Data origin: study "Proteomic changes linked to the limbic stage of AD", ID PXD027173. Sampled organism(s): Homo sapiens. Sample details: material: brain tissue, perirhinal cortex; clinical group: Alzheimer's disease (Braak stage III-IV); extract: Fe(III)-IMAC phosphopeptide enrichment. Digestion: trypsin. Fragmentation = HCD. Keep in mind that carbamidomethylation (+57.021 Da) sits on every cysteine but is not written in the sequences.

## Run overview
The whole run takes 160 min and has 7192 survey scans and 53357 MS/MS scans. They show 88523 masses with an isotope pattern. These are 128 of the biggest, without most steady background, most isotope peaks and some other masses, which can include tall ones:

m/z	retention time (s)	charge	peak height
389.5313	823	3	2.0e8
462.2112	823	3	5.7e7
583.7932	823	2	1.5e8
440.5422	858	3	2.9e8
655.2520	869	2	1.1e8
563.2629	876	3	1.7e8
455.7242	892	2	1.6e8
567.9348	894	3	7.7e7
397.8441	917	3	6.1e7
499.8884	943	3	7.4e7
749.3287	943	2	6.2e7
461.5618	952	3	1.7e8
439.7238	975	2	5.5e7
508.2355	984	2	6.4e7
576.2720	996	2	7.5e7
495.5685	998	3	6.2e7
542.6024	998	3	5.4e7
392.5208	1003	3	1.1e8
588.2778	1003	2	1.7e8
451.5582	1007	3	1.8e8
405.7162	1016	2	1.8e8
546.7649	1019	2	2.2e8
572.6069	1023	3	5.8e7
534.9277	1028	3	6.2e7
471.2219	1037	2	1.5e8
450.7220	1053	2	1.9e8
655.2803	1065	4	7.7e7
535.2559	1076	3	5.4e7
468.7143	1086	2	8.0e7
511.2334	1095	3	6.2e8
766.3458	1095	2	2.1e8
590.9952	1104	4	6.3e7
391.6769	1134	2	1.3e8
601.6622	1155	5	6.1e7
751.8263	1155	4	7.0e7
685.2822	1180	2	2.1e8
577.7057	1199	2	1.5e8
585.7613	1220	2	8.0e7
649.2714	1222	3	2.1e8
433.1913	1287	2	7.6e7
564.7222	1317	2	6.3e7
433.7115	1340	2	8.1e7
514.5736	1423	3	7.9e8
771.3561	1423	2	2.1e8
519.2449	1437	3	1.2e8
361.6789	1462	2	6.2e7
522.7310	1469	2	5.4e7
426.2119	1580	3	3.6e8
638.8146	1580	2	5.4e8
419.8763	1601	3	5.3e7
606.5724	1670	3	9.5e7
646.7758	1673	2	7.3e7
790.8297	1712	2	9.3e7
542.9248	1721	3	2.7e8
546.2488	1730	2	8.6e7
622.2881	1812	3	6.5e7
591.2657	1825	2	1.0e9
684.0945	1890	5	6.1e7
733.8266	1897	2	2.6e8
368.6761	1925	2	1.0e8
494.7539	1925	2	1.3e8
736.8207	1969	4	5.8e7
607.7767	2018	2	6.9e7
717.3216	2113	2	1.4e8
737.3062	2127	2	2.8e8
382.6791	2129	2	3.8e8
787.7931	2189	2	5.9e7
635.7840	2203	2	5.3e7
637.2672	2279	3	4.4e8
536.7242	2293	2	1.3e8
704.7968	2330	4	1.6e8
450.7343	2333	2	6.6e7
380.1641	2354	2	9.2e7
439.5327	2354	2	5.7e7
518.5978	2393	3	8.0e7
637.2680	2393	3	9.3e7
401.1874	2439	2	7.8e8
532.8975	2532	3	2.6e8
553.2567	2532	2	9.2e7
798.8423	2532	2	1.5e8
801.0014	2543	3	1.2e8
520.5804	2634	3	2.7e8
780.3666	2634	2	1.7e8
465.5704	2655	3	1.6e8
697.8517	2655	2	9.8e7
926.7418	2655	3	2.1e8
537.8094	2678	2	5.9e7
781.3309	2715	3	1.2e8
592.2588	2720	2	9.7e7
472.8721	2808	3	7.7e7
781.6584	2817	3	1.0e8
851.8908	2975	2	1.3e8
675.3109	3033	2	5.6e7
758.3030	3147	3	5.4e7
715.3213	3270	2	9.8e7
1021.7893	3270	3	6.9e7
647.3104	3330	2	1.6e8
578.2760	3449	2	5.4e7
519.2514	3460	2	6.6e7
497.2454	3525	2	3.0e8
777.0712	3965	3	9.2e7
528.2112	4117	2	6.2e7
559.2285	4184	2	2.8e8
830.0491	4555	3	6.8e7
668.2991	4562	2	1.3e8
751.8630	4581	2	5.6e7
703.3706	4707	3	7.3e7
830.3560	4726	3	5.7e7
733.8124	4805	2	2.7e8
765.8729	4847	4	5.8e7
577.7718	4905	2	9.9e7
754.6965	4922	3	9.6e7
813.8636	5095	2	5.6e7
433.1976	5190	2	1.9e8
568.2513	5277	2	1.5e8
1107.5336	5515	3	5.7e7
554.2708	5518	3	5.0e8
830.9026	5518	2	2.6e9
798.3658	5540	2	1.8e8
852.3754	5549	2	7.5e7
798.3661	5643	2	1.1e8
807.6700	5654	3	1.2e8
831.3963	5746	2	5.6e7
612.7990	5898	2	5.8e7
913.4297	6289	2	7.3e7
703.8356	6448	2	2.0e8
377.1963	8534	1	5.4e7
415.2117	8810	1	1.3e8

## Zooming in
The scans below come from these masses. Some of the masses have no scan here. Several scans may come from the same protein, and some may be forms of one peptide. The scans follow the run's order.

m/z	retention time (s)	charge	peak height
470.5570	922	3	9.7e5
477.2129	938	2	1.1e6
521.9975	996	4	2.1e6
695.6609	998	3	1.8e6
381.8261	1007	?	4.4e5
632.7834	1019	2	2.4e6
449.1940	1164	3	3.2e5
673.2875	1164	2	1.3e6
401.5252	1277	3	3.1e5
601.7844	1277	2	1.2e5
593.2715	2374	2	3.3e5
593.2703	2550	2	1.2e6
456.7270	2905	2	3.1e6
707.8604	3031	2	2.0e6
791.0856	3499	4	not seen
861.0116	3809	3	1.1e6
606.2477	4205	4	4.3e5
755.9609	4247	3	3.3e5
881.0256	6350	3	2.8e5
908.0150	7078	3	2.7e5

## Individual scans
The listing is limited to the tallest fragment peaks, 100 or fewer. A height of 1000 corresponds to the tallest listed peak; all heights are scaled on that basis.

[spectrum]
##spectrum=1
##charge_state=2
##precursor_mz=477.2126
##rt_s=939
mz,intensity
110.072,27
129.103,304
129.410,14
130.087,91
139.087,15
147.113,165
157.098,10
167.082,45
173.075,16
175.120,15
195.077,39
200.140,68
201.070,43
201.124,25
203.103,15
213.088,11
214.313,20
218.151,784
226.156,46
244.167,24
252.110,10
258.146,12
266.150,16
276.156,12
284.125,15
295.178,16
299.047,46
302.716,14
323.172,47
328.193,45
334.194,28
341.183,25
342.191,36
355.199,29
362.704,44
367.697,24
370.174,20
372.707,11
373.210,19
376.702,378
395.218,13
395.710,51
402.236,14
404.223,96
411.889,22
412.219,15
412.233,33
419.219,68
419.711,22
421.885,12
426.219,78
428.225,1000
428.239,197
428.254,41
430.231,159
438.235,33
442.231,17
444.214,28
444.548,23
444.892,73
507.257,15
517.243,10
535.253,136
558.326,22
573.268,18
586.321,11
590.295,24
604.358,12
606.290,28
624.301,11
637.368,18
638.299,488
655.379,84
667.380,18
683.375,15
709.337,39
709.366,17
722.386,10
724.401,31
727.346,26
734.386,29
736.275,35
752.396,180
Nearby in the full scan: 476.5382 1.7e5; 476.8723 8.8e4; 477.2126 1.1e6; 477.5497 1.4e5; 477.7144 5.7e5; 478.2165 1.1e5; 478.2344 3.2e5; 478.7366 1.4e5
First choice: MS[Phospho]PKPDAK
Confidence in the match: very high
Peak identities:
y1-H2O: 129.103
y1-NH3: 130.087
y1: 147.113
y2-H2O: 200.140
b2-H3PO4: 201.070
y2-NH3: 201.124
int PD: 213.088
y2: 218.151
int PK: 226.156
int PDA: 284.125
b2: 299.047
y6++: 328.193
int KPD: 341.183
y7-H3PO4++: 362.704
y4-H2O: 412.219
b4-H3PO4: 426.219
parent-H3PO4++: 428.225
y4: 430.231
int PKPD: 438.235
y5: 558.326
y6-H2O: 637.368
b6-H3PO4: 638.299
y6: 655.379
b7-H3PO4: 709.337
y7-H3PO4: 724.401
b6: 736.275

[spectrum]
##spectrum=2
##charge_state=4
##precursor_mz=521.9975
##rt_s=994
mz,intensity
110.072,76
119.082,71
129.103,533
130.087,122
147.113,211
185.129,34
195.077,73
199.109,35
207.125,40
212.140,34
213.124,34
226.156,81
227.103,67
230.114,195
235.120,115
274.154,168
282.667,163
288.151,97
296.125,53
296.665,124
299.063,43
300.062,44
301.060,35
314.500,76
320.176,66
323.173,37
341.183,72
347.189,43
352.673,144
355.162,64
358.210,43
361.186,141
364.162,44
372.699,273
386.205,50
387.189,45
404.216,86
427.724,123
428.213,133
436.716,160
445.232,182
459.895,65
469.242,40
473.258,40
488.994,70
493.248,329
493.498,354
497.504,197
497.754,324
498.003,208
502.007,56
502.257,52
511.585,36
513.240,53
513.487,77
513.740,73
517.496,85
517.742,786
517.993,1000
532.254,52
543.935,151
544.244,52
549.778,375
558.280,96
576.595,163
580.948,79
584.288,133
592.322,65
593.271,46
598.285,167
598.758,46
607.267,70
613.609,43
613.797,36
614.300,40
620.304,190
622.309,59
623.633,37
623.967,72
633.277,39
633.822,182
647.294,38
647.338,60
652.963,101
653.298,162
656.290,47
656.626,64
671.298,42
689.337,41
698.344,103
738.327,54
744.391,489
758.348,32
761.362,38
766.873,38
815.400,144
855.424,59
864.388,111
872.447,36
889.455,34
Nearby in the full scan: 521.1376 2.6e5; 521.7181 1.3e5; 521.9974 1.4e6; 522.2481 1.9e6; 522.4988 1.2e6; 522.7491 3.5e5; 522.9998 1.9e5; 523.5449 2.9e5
First choice: KTQPHEVS[Phospho]PEQPKDQEK
Confidence in the match: very high
Peak identities:
Imm-H: 110.072
y1-H2O: 129.103
y1-NH3: 130.087
y1: 147.113
int PE-CO: 199.109
int PH-CO: 207.125
b2-H2O: 212.140
b2-NH3: 213.124
int PK: 226.156
int PE: 227.103
int TQ: 230.114
int PH: 235.120
b5-NH3++: 288.151
b5++: 296.665
b3-NH3: 341.183
b6-NH3++: 352.673
int PEQ: 355.162
b3: 358.210
b6++: 361.186
int PHE: 364.162
y6++: 372.699
y3-H2O: 386.205
y3-NH3: 387.189
y3: 404.216
y7-H2O++: 427.724
y7-NH3++: 428.213
b8-H3PO4++: 445.232
int QPKD: 469.242
parent-H3PO4++++: 497.504
parent-H3PO4++++ M+1: 497.754
parent-H3PO4++++ M+2: 498.003
parent-H2O++++: 517.496
parent-NH3++++: 517.742
parent-NH3++++ M+1: 517.993
y13+++: 544.244
y9++: 549.778
b10-H3PO4++: 558.280
y14+++: 576.595
y10-H3PO4++: 584.288
b5: 592.322
int PKDQE: 598.285
b10-NH3++: 598.758
b10++: 607.267
b11-H3PO4++: 622.309
y10++: 633.277
y11-H3PO4++: 633.822
y5: 647.338
y16+++: 652.963
y16+++ M+1: 653.298
b11++: 671.298
y12-H3PO4++: 698.344
y12-H2O++: 738.327
y6: 744.391
y13-H3PO4++: 766.873
y14-H3PO4++: 815.400
y7-NH3: 855.424
y14++: 864.388
y7: 872.447
b8-H3PO4: 889.455

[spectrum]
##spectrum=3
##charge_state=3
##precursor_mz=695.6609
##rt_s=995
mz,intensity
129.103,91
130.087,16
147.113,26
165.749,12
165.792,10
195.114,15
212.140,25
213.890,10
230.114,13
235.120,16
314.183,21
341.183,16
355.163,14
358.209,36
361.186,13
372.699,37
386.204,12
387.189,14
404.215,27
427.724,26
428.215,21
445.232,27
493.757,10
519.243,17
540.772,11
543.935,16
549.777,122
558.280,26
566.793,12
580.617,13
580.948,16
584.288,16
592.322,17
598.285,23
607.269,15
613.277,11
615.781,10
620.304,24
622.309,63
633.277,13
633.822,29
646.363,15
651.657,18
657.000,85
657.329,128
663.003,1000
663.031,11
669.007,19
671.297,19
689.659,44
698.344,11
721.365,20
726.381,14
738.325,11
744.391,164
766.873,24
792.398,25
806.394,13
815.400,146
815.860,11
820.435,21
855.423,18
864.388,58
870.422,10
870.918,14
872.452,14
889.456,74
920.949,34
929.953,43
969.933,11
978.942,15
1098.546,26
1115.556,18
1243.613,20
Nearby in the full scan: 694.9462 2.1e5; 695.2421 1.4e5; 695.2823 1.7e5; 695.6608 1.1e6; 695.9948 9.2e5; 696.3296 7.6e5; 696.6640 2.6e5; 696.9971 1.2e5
The same neutral mass as scan 2, at another charge and at about the same time. The peaks in common include scan 2's y1, y3, y6, y6++, y7, y9++, y10++ and y14++.
First choice: KTQPHEVS[Phospho]PEQPKDQEK
Confidence in the match: very high
Peak identities:
y1-H2O: 129.103
y1-NH3: 130.087
y1: 147.113
b2-H2O: 212.140
int TQ: 230.114
int PH: 235.120
b3-NH3: 341.183
int PEQ: 355.163
b3: 358.209
b6++: 361.186
y6++: 372.699
y3-H2O: 386.204
y3-NH3: 387.189
y3: 404.215
y7-H2O++: 427.724
y7-NH3++: 428.215
b8-H3PO4++: 445.232
b9-H3PO4++: 493.757
y4: 519.243
y9-H2O++: 540.772
y9++: 549.777
b10-H3PO4++: 558.280
y10-H3PO4++: 584.288
b5: 592.322
int PKDQE: 598.285
b10++: 607.269
b11-H3PO4++: 622.309
y10++: 633.277
y11-H3PO4++: 633.822
parent-H3PO4+++: 663.003
b11++: 671.297
parent-H2O+++: 689.659
y12-H3PO4++: 698.344
b6: 721.365
y6-H2O: 726.381
y12-H2O++: 738.325
y6: 744.391
y13-H3PO4++: 766.873
b14-H3PO4++: 792.398
y14-H3PO4++: 815.400
y13++: 815.860
b7: 820.435
y7-NH3: 855.423
y14++: 864.388
y7: 872.452
b8-H3PO4: 889.456
b16-H3PO4++: 920.949
y16-H3PO4++: 929.953
b16++: 969.933
y16++: 978.942
y9: 1098.546
b10-H3PO4: 1115.556
b11-H3PO4: 1243.613

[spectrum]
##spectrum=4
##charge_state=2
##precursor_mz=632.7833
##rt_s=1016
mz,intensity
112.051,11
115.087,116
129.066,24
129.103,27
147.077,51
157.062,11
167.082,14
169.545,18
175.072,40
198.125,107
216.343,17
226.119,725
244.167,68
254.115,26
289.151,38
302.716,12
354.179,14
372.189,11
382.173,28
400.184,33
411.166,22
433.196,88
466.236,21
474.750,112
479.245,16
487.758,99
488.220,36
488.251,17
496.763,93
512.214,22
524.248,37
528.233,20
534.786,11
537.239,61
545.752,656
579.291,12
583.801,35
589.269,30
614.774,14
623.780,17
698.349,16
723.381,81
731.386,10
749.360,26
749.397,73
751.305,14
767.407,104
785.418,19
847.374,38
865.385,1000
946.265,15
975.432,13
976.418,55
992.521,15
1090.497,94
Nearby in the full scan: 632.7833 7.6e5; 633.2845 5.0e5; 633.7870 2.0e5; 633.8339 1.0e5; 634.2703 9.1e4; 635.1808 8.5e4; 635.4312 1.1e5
First choice: SSPQPQQTS[Phospho]PK
Confidence in the match: very high
Peak identities:
y1-H2O: 129.103
a2: 147.077
b2-H2O: 157.062
b2: 175.072
int PQ-CO: 198.125
int PQ: 226.119
y2: 244.167
b3-H2O: 254.115
int QPQ: 354.179
a4: 372.189
b4-H2O: 382.173
b4: 400.184
y3: 411.166
y7++: 433.196
y8-H2O++: 488.220
y9-H3PO4++: 496.763
y4: 512.214
y9-NH3++: 537.239
y9++: 545.752
int PQPQQ: 579.291
parent-H3PO4++: 583.801
y10++: 589.269
parent-H2O++: 623.780
y6-NH3: 751.305
y7-H3PO4: 767.407
y7-H2O: 847.374
y7: 865.385
y8-H2O: 975.432
y8-NH3: 976.418
y9-H3PO4: 992.521
y9: 1090.497

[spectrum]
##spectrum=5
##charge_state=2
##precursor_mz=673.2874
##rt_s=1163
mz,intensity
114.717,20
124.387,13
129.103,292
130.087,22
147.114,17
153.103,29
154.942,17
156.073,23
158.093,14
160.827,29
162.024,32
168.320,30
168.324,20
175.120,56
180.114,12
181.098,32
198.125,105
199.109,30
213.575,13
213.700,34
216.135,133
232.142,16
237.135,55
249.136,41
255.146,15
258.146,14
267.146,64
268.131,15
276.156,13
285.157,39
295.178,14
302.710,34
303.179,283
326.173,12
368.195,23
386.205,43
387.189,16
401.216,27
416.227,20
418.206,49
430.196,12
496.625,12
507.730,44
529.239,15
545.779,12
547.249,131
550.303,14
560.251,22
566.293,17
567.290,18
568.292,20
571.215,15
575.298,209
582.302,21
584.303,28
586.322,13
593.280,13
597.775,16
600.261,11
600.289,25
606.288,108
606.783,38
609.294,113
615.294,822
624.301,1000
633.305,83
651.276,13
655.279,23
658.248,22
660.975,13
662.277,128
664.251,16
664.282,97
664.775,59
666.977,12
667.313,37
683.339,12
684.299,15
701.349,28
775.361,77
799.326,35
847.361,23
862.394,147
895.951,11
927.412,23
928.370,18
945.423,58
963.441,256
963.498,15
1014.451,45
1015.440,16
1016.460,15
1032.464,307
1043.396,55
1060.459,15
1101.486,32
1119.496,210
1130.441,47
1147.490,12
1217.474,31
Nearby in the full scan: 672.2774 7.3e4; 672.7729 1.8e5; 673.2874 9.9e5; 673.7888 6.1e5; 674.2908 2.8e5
First choice: KSS[Phospho]TSIDEDAGR
Confidence in the match: very high
Peak identities:
y1-NH3: 158.093
y1: 175.120
b2-H2O: 198.125
b2-NH3: 199.109
b2: 216.135
y2: 232.142
b3-H3PO4: 285.157
y3: 303.179
b4-H3PO4: 386.205
y4: 418.206
y5-H2O: 529.239
y5: 547.249
y11-H3PO4++: 560.251
b5: 571.215
b6-H3PO4: 586.322
parent-H3PO4++: 624.301
y6: 662.277
parent-H2O++: 664.282
parent-NH3++: 664.775
b6: 684.299
b7-H3PO4: 701.349
y7: 775.361
b7: 799.326
y8: 862.394
b8: 928.370
b9-H3PO4: 945.423
y9: 963.441
b10-H3PO4: 1016.460
y10-H3PO4: 1032.464
b9: 1043.396
y11-H3PO4: 1119.496
y10: 1130.441
y11: 1217.474

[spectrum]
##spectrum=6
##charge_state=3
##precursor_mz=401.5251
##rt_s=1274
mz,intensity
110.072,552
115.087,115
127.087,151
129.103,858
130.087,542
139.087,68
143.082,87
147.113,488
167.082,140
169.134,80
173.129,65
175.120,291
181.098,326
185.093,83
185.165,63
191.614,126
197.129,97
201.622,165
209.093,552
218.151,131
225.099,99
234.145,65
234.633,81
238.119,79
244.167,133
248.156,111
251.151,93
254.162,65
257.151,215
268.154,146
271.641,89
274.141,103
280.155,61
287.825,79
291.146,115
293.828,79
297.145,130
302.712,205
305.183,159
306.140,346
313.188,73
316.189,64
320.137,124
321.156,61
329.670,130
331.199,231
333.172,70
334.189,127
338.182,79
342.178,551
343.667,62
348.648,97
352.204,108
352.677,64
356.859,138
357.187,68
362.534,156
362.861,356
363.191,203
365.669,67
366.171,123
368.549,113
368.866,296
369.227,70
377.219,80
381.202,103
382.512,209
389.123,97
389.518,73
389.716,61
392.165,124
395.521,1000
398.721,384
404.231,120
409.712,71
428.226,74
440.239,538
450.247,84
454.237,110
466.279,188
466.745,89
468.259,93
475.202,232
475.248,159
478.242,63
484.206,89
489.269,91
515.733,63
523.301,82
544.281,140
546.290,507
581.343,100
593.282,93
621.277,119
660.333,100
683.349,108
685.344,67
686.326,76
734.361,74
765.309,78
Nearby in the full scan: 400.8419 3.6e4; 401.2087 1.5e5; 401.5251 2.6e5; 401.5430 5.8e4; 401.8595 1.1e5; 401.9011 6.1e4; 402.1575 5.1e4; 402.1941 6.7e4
First choice: QPT[Phospho]LHGSPSAK
Confidence in the match: very high
Peak identities:
Imm-H: 110.072
y1-H2O: 129.103
y1-NH3: 130.087
y1: 147.113
int SP-H2O: 167.082
int SP: 185.093
y4++: 201.622
b2-NH3: 209.093
y2: 218.151
int LH: 251.151
b5-H3PO4++: 280.155
y3: 305.183
b5-H2O++: 320.137
y7-H2O++: 333.172
y7++: 342.178
b6-H2O++: 348.648
parent-H3PO4+++: 368.866
b3-H2O: 389.123
y8-H2O++: 389.716
b7-H2O++: 392.165
parent-H2O+++: 395.521
y8++: 398.721
y9-H3PO4++: 440.239
b9-H2O++: 484.206
y5: 489.269
y6: 546.290
y7: 683.349

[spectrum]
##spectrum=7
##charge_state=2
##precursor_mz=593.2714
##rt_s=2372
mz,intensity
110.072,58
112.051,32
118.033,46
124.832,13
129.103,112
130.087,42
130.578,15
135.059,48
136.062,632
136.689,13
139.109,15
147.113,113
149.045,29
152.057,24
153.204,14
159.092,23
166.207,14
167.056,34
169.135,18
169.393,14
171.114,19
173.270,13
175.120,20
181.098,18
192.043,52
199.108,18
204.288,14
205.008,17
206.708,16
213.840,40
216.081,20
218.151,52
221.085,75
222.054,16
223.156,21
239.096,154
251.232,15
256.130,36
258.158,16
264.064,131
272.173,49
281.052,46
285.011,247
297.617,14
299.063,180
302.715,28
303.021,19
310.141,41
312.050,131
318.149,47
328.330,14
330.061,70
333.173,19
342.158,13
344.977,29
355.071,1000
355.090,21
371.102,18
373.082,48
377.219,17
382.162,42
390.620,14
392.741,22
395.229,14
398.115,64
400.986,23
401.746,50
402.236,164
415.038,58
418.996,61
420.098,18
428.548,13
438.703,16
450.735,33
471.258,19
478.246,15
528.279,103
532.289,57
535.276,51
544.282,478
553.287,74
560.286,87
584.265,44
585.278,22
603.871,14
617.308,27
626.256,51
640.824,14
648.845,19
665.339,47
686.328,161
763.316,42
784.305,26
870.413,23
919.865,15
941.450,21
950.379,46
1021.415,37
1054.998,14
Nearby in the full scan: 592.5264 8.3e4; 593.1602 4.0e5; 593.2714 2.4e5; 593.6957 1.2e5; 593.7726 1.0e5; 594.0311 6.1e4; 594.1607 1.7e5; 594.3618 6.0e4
First choice: [Gln->pyro-Glu]-QPTLHGS[Phospho]PSAK
Confidence in the match: very high
Peak identities:
Imm-H: 110.072
y1-H2O: 129.103
y1-NH3: 130.087
y1: 147.113
a2: 181.098
y2: 218.151
int PSA: 256.130
b3: 310.141
y7-H3PO4++: 333.173
y7++: 382.162
y4: 402.236
y8++: 438.703
y5-H3PO4: 471.258
y6-H3PO4: 528.279
a5: 532.289
parent-H3PO4++: 544.282
b5: 560.286
parent-H2O++: 584.265
b6: 617.308
y6: 626.256
y7-H3PO4: 665.339
b7-H3PO4: 686.328
y7: 763.316
b7: 784.305
b9-H3PO4: 870.413
b10-H3PO4: 941.450
b9-H2O: 950.379
b10-H2O: 1021.415

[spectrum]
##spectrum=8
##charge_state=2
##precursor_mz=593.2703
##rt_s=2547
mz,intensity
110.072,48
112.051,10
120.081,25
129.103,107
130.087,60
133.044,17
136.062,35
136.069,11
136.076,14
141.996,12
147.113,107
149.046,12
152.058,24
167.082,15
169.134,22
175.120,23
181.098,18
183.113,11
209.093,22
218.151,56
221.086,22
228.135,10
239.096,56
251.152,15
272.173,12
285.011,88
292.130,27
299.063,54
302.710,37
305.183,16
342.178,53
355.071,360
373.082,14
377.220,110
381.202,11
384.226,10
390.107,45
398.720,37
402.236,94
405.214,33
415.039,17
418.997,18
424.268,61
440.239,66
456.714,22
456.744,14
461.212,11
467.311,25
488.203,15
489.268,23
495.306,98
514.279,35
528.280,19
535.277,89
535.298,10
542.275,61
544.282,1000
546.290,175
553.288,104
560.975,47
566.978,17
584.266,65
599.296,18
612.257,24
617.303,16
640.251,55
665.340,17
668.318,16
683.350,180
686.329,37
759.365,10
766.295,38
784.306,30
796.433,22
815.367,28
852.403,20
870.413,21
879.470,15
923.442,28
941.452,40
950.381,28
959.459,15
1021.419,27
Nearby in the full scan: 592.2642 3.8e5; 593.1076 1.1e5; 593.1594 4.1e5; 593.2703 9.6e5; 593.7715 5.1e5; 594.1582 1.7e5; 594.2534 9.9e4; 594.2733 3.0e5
The same precursor as scan 7, but 3 min later. A modification may sit on another residue here, which would move the fragments between the two sites. Recurring here: that scan's b7, y1, y2 and y4.
First choice: [Gln->pyro-Glu]-QPT[Phospho]LHGSPSAK
Confidence in the match: very high
Peak identities:
Imm-H: 110.072
y1-H2O: 129.103
y1-NH3: 130.087
y1: 147.113
a2: 181.098
b2: 209.093
y2: 218.151
int LH: 251.152
b3-H3PO4: 292.130
y3: 305.183
y7++: 342.178
b3-NH3: 373.082
y4-H2O: 384.226
b3: 390.107
y8++: 398.720
y4: 402.236
b4-H3PO4: 405.214
y9-H3PO4++: 440.239
y5: 489.268
y6-H2O: 528.280
b5-H3PO4: 542.275
parent-H3PO4++: 544.282
y6: 546.290
parent-H2O++: 584.266
b6-H3PO4: 599.296
a5: 612.257
b5: 640.251
y7-H2O: 665.340
y7: 683.350
b7-H3PO4: 686.329
b7-H2O: 766.295
b7: 784.306
y8: 796.433
b9-H3PO4: 870.413
y9-H3PO4: 879.470
b10-H3PO4: 941.452
b9-H2O: 950.381
b10-H2O: 1021.419

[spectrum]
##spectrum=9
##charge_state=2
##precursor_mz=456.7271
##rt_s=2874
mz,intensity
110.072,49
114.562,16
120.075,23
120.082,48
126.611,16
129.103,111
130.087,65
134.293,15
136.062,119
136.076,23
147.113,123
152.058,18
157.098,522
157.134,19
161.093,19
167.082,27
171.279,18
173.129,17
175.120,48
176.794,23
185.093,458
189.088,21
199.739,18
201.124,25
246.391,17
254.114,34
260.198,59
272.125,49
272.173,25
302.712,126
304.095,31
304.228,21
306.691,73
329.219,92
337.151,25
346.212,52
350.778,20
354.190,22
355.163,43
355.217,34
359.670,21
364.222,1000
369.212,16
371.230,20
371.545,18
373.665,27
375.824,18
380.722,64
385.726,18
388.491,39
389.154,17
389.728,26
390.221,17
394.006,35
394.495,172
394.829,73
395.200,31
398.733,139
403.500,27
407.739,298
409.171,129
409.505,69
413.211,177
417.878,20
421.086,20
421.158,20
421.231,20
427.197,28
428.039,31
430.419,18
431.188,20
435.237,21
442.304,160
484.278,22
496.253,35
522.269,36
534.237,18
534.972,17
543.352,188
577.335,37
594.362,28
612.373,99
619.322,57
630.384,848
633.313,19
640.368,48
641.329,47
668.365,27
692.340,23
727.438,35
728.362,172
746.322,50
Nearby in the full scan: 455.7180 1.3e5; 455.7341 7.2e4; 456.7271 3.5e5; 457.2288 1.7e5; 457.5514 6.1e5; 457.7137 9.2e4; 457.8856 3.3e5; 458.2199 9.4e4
First choice: SPSTIS[Phospho]LK
Confidence in the match: high
Alternatives: SPSTLS[Phospho]LK (very low)
Peak identities (top candidate):
y1-H2O: 129.103
y1-NH3: 130.087
y1: 147.113
a2: 157.098
int ST-CO: 161.093
b2-H2O: 167.082
b2: 185.093
int ST: 189.088
b3-H2O: 254.114
y2: 260.198
b3: 272.125
y3-H3PO4: 329.219
b4-H2O: 355.163
y7-H3PO4++: 364.222
parent-H3PO4++: 407.739
y7++: 413.211
y3: 427.197
y4-H3PO4: 442.304
y4-H2O: 522.269
y5-H3PO4: 543.352
y6-H3PO4: 630.384
y5: 641.329
b7-H3PO4: 668.365
y7-H3PO4: 727.438
y6: 728.362

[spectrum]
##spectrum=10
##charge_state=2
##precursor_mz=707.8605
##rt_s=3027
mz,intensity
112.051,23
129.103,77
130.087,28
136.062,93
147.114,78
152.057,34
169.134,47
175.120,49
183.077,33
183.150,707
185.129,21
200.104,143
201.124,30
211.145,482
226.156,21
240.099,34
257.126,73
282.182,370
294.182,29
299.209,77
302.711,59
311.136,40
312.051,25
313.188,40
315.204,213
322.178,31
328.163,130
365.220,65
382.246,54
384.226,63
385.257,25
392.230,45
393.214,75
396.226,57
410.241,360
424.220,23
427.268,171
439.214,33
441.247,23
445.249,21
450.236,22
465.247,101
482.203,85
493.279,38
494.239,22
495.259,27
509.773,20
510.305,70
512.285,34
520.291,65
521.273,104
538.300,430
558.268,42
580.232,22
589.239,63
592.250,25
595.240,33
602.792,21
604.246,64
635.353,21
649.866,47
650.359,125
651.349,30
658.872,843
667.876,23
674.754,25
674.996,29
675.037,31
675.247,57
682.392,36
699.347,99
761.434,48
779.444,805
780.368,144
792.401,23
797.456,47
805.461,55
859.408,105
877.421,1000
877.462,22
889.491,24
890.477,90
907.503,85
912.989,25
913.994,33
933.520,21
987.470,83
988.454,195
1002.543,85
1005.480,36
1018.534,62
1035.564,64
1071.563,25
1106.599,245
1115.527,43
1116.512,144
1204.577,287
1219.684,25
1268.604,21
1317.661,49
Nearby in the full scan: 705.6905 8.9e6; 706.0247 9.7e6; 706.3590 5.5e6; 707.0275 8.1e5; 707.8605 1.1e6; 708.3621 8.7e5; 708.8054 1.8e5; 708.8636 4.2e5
First choice: PLAQQPGLQS[Phospho]PAK
Confidence in the match: very high
Peak identities:
y1-H2O: 129.103
y1-NH3: 130.087
y1: 147.114
a2: 183.150
int LA: 185.129
int AQ: 200.104
y2-NH3: 201.124
b2: 211.145
int QQ: 257.126
b3: 282.182
y6-H3PO4++: 313.188
y3: 315.204
int AQQ: 328.163
a4: 382.246
y4-H3PO4: 384.226
b4-H2O: 392.230
b4-NH3: 393.214
int QPGL: 396.226
b4: 410.241
y8++: 439.214
int LAQQ: 441.247
y4: 482.203
y9-H2O++: 494.239
a5: 510.305
y5-H3PO4: 512.285
b5-H2O: 520.291
b5-NH3: 521.273
b5: 538.300
y10-H2O++: 558.268
y5-H2O: 592.250
y11++: 602.792
b6: 635.353
parent-H3PO4++: 658.872
y7-H3PO4: 682.392
parent-NH3++: 699.347
y8-H3PO4: 779.444
y7: 780.368
b8: 805.461
y8-H2O: 859.408
y8: 877.421
y9-H3PO4: 907.503
b9: 933.520
y9-H2O: 987.470
y9-NH3: 988.454
b10-H3PO4: 1002.543
y9: 1005.480
y10-H3PO4: 1035.564
y11-H3PO4: 1106.599
y10-H2O: 1115.527
y10-NH3: 1116.512
y11: 1204.577
y12-H3PO4: 1219.684
b12: 1268.604
y12: 1317.661

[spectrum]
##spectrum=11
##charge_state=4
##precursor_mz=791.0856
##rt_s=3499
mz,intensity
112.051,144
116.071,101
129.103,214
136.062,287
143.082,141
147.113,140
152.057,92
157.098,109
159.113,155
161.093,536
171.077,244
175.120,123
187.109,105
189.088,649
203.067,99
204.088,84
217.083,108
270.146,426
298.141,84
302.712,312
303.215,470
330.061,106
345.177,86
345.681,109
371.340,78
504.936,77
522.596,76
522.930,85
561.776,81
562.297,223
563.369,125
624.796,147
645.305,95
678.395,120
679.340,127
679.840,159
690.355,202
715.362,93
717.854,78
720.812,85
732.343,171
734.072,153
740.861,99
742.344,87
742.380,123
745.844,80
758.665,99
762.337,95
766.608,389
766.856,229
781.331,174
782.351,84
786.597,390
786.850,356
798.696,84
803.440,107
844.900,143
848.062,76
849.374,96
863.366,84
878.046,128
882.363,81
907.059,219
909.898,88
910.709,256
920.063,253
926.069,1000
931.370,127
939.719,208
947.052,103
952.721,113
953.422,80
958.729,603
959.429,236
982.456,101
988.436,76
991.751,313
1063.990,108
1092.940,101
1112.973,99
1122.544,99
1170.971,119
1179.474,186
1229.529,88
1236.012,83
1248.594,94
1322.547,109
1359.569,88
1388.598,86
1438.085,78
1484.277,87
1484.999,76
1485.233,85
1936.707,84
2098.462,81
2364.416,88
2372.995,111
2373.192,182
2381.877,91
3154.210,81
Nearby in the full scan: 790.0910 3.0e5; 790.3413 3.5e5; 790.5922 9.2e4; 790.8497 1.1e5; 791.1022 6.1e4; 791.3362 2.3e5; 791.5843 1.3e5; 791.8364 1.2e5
First choice: TSVGSSSSDEYKQEDSQGS[Phospho]GEEEDFIRK
Confidence in the match: very high
Peak identities:
y1-H2O: 129.103
y1: 147.113
a2: 161.093
b2-H2O: 171.077
b2: 189.088
b3-H2O: 270.146
y2: 303.215
b4: 345.177
y9++: 561.776
y4: 563.369
y11-H3PO4++: 624.796
y5: 678.395
y13-H3PO4++: 732.343
y13++: 781.331
y23+++: 910.709
y24+++: 939.719
y25+++: 958.729
y17-H3PO4++: 982.456
y26+++: 991.751
y18-H3PO4++: 1063.990
y18++: 1112.973
y9: 1122.544
y21-H3PO4++: 1229.529
y11-H3PO4: 1248.594
y25-H3PO4++: 1388.598

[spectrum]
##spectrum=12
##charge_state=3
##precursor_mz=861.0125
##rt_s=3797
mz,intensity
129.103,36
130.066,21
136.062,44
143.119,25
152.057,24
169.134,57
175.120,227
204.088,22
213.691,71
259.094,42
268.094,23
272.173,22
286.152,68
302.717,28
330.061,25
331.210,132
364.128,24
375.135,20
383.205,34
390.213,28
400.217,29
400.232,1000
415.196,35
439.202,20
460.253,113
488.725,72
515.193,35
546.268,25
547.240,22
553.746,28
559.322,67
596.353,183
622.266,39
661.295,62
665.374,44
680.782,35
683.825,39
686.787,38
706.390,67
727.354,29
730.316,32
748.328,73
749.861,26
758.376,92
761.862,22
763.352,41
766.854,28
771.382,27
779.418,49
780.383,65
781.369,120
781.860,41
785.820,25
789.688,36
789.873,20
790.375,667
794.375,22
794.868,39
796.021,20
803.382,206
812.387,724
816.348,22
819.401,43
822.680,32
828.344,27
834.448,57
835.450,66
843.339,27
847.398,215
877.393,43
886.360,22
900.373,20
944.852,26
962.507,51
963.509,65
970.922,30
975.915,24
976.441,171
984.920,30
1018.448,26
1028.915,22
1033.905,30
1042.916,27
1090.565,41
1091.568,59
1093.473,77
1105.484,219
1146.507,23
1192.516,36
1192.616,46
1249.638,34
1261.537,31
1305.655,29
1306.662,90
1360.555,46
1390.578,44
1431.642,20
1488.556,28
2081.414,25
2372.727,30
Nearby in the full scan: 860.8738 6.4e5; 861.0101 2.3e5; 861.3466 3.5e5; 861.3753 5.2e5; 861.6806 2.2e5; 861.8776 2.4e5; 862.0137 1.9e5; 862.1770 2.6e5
First choice: REPYDSVEESS[Phospho]ESENS[Phospho]PVPQR
Confidence in the match: high
Alternatives: REPYDSVEES[Phospho]SESENS[Phospho]PVPQR (very low)
Peak identities (top candidate):
y1: 175.120
b2: 286.152
int S[Phospho]PV: 364.128
b3: 383.205
y7-H3PO4++: 390.213
y3: 400.232
b7-H2O++: 415.196
y7++: 439.202
b8++: 488.725
b4: 546.268
y9++: 547.240
y5: 596.353
b5: 661.295
y6-H3PO4: 665.374
b6-H2O: 730.316
b6: 748.328
y6: 763.352
y7-H3PO4: 779.418
a7: 819.401
b7: 847.398
y7: 877.393
b8: 976.441
y9: 1093.473
b9: 1105.484
b10: 1192.516
b11-H3PO4: 1261.537
b12-H3PO4: 1390.578
b12: 1488.556

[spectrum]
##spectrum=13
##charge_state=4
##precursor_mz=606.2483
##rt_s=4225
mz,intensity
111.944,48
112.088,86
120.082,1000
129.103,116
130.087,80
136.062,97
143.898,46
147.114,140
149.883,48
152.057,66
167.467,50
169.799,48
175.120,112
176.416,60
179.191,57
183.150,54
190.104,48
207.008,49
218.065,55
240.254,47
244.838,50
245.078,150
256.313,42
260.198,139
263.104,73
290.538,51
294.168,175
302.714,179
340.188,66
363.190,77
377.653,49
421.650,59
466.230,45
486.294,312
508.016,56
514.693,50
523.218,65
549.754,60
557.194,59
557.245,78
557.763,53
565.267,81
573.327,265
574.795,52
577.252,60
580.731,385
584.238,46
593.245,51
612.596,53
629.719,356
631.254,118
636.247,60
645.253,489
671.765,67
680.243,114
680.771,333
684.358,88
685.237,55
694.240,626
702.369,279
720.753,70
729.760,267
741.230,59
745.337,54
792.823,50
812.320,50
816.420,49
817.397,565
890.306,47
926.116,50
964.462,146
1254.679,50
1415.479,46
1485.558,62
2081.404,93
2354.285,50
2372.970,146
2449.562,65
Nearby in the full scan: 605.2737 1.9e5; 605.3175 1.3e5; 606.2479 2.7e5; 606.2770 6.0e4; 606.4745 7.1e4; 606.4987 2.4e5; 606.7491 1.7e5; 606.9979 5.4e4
First choice: RHS[Phospho]WHDEDDEAFDESPELK
Confidence in the match: very high
Peak identities:
Imm-R-NH3: 112.088
Imm-F: 120.082
y1-H2O: 129.103
y1-NH3: 130.087
y1: 147.114
int DE: 245.078
y2: 260.198
int FD: 263.104
b2: 294.168
int PEL: 340.188
b3-H3PO4: 363.190
y4: 486.294
b7++: 514.693
b8-H3PO4++: 523.218
y5: 573.327
b9-H3PO4++: 580.731
b9++: 629.719
b10-H3PO4++: 645.253
b11-H3PO4++: 680.771
y6-H2O: 684.358
b10-H2O++: 685.237
b10++: 694.240
y6: 702.369
b11-H2O++: 720.753
b11++: 729.760
y7: 817.397
y8: 964.462

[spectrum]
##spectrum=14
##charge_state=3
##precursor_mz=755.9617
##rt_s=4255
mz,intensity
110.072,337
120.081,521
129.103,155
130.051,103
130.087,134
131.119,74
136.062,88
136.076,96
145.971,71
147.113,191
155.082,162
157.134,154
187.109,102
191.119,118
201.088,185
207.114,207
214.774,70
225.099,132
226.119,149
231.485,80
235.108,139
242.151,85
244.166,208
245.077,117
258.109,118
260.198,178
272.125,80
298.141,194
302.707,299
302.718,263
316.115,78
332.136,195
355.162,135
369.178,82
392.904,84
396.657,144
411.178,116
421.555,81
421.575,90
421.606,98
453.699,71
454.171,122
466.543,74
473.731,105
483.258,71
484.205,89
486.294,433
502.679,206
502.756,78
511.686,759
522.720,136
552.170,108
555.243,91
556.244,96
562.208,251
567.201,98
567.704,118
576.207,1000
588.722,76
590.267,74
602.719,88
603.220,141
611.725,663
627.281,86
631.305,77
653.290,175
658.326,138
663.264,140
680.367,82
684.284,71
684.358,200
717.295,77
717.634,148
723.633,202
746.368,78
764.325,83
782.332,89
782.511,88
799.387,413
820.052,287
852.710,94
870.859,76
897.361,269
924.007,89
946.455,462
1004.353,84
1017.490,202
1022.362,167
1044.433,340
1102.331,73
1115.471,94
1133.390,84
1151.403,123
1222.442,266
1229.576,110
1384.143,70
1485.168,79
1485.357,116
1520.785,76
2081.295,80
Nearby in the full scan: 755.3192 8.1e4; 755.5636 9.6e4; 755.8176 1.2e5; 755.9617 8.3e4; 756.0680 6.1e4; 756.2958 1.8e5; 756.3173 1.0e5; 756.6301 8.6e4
Relative to scan 13, the neutral mass is about 156.10 Da lighter. Shared peaks include scan 13's y1, y2 and y4.
First choice: HSWHDEDDEAFDES[Phospho]PELK
Confidence in the match: very high
Peak identities:
Imm-H: 110.072
Imm-F: 120.081
y1-H2O: 129.103
y1-NH3: 130.087
y1: 147.113
int EA: 201.088
b2: 225.099
int DE: 245.077
y2: 260.198
int DEA: 316.115
b5++: 332.136
b6++: 396.657
b3: 411.178
b7++: 454.171
y8-H3PO4++: 473.731
y4: 486.294
b8-H2O++: 502.679
b8++: 511.686
y8++: 522.720
b9-H2O++: 567.201
b9-H2O++ M+1: 567.704
b9++: 576.207
b10-H2O++: 602.719
b10++: 611.725
y5: 653.290
b5: 663.264
y6-H3PO4: 684.358
y6-H2O: 764.325
y6: 782.332
y7-H3PO4: 799.387
y7: 897.361
y8-H3PO4: 946.455
b8-H2O: 1004.353
y9-H3PO4: 1017.490
b8: 1022.362
y8: 1044.433
y9: 1115.471
b9-H2O: 1133.390
b9: 1151.403
b10: 1222.442

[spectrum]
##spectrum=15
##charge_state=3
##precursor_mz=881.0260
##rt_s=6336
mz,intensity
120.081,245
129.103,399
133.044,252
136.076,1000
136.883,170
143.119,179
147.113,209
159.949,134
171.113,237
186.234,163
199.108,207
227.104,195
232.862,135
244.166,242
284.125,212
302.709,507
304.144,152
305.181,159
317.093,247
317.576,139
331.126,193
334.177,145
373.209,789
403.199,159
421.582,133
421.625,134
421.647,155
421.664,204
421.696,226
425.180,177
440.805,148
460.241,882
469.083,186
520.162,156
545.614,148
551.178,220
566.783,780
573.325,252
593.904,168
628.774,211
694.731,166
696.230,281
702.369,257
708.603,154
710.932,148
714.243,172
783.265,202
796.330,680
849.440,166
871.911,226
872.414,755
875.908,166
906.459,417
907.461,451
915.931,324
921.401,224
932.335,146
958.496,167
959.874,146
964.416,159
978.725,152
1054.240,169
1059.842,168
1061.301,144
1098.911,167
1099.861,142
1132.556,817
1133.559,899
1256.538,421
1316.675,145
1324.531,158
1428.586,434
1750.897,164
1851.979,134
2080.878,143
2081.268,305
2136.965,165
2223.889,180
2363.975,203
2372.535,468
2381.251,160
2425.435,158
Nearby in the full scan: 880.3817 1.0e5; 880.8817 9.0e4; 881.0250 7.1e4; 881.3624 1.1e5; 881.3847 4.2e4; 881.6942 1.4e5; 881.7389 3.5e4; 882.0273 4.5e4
First choice: SSCSEYSPSIES[Phospho]DPEGFEISPEK
Confidence in the match: low
Alternatives: SSCSEYSPS[Phospho]IESDPEGFEISPEK (very low); SSCSEYS[Phospho]PSIESDPEGFEISPEK (very low)
Peak identities (top candidate):
Imm-F: 120.081
y1-H2O: 129.103
Imm-C(cam): 133.044
Imm-Y: 136.076
y1: 147.113
int PEG: 284.125
b3-H2O: 317.093
y3: 373.209
y4: 460.241
b5: 551.178
y10++: 566.783
y5: 573.325
b6-H2O: 696.230
y6: 702.369
b6: 714.243
b7-H2O: 783.265
y7: 849.440
y16-H3PO4++: 871.911
y8: 906.459
y8 M+1: 907.461
y17++: 964.416
y10: 1132.556
y10 M+1: 1133.559

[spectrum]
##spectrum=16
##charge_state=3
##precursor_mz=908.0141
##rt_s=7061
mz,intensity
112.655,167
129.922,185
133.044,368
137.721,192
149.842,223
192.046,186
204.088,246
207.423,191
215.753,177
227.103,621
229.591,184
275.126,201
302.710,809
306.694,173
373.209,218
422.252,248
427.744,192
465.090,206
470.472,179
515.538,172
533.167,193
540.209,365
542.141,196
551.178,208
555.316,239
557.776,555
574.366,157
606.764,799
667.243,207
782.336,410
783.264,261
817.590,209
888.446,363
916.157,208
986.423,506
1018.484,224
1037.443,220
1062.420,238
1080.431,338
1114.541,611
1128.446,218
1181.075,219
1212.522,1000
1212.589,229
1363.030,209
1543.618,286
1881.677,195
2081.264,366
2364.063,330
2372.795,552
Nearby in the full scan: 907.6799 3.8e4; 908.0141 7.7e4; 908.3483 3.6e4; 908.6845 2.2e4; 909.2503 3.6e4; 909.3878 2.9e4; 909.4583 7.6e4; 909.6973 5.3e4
First choice: SSCSEYS[Phospho]PSIESDPEGFEIS[Phospho]PEK via the M+1 peak
Confidence in the match: moderate
Alternatives: SSCSEYSPSIES[Phospho]DPEGFEIS[Phospho]PEK via the M+1 peak (very low)
Peak identities (top candidate):
Imm-C(cam): 133.044
int PE: 227.103
y3: 373.209
b5-H2O: 533.167
y4: 540.209
b5: 551.178
y5-H3PO4: 555.316
y10-H3PO4++: 557.776
y10++: 606.764
y6: 782.336
b7-H3PO4: 783.264
y8-H3PO4: 888.446
y8: 986.423
b10-H3PO4: 1080.431
y10-H3PO4: 1114.541
y10: 1212.522
y13: 1543.618

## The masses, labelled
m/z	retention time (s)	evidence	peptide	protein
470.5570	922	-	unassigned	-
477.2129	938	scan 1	MS[Phospho]PKPDAK	PCLO
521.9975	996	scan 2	KTQPHEVS[Phospho]PEQPKDQEK	PCLO
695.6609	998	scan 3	KTQPHEVS[Phospho]PEQPKDQEK	PCLO
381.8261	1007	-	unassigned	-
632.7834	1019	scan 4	SSPQPQQTS[Phospho]PK	PCLO
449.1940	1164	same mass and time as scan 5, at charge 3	KSS[Phospho]TSIDEDAGR	PCLO
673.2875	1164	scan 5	KSS[Phospho]TSIDEDAGR	PCLO
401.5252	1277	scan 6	QPT[Phospho]LHGSPSAK	PCLO
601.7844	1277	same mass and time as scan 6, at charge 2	QPT[Phospho]LHGSPSAK	PCLO
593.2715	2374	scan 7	[Gln->pyro-Glu]-QPTLHGS[Phospho]PSAK	PCLO
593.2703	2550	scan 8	[Gln->pyro-Glu]-QPT[Phospho]LHGSPSAK	PCLO
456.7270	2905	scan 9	SPSTIS[Phospho]LK	PCLO (or a close relative)
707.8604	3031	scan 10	PLAQQPGLQS[Phospho]PAK	PCLO
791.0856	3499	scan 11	TSVGSSSSDEYKQEDSQGS[Phospho]GEEEDFIRK	PCLO
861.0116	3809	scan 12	REPYDSVEESS[Phospho]ESENS[Phospho]PVPQR (site uncertain)	PCLO
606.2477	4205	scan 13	RHS[Phospho]WHDEDDEAFDESPELK	PCLO
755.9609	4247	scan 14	HSWHDEDDEAFDES[Phospho]PELK	PCLO
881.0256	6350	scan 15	SSCSEYSPSIES[Phospho]DPEGFEISPEK (site uncertain)	PCLO
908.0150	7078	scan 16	SSCSEYS[Phospho]PSIESDPEGFEIS[Phospho]PEK via the M+1 peak (site uncertain)	PCLO

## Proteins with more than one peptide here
- Scans 1, 2, 3, 4, 5, 6, 7, 8, 9, 10, 11, 12, 13, 14, 15 and 16: 12 peptides of Protein piccolo (PCLO, Q9Y6V0). These scans cover residues 129-136, 420-432, 675-685, 709-719, 862-869, 1435-1451, 1507-1527, 1531-1558, 1614-1644 and 1854-1876 of its 5142 residues. 1 of the peptides could also come from a close relative.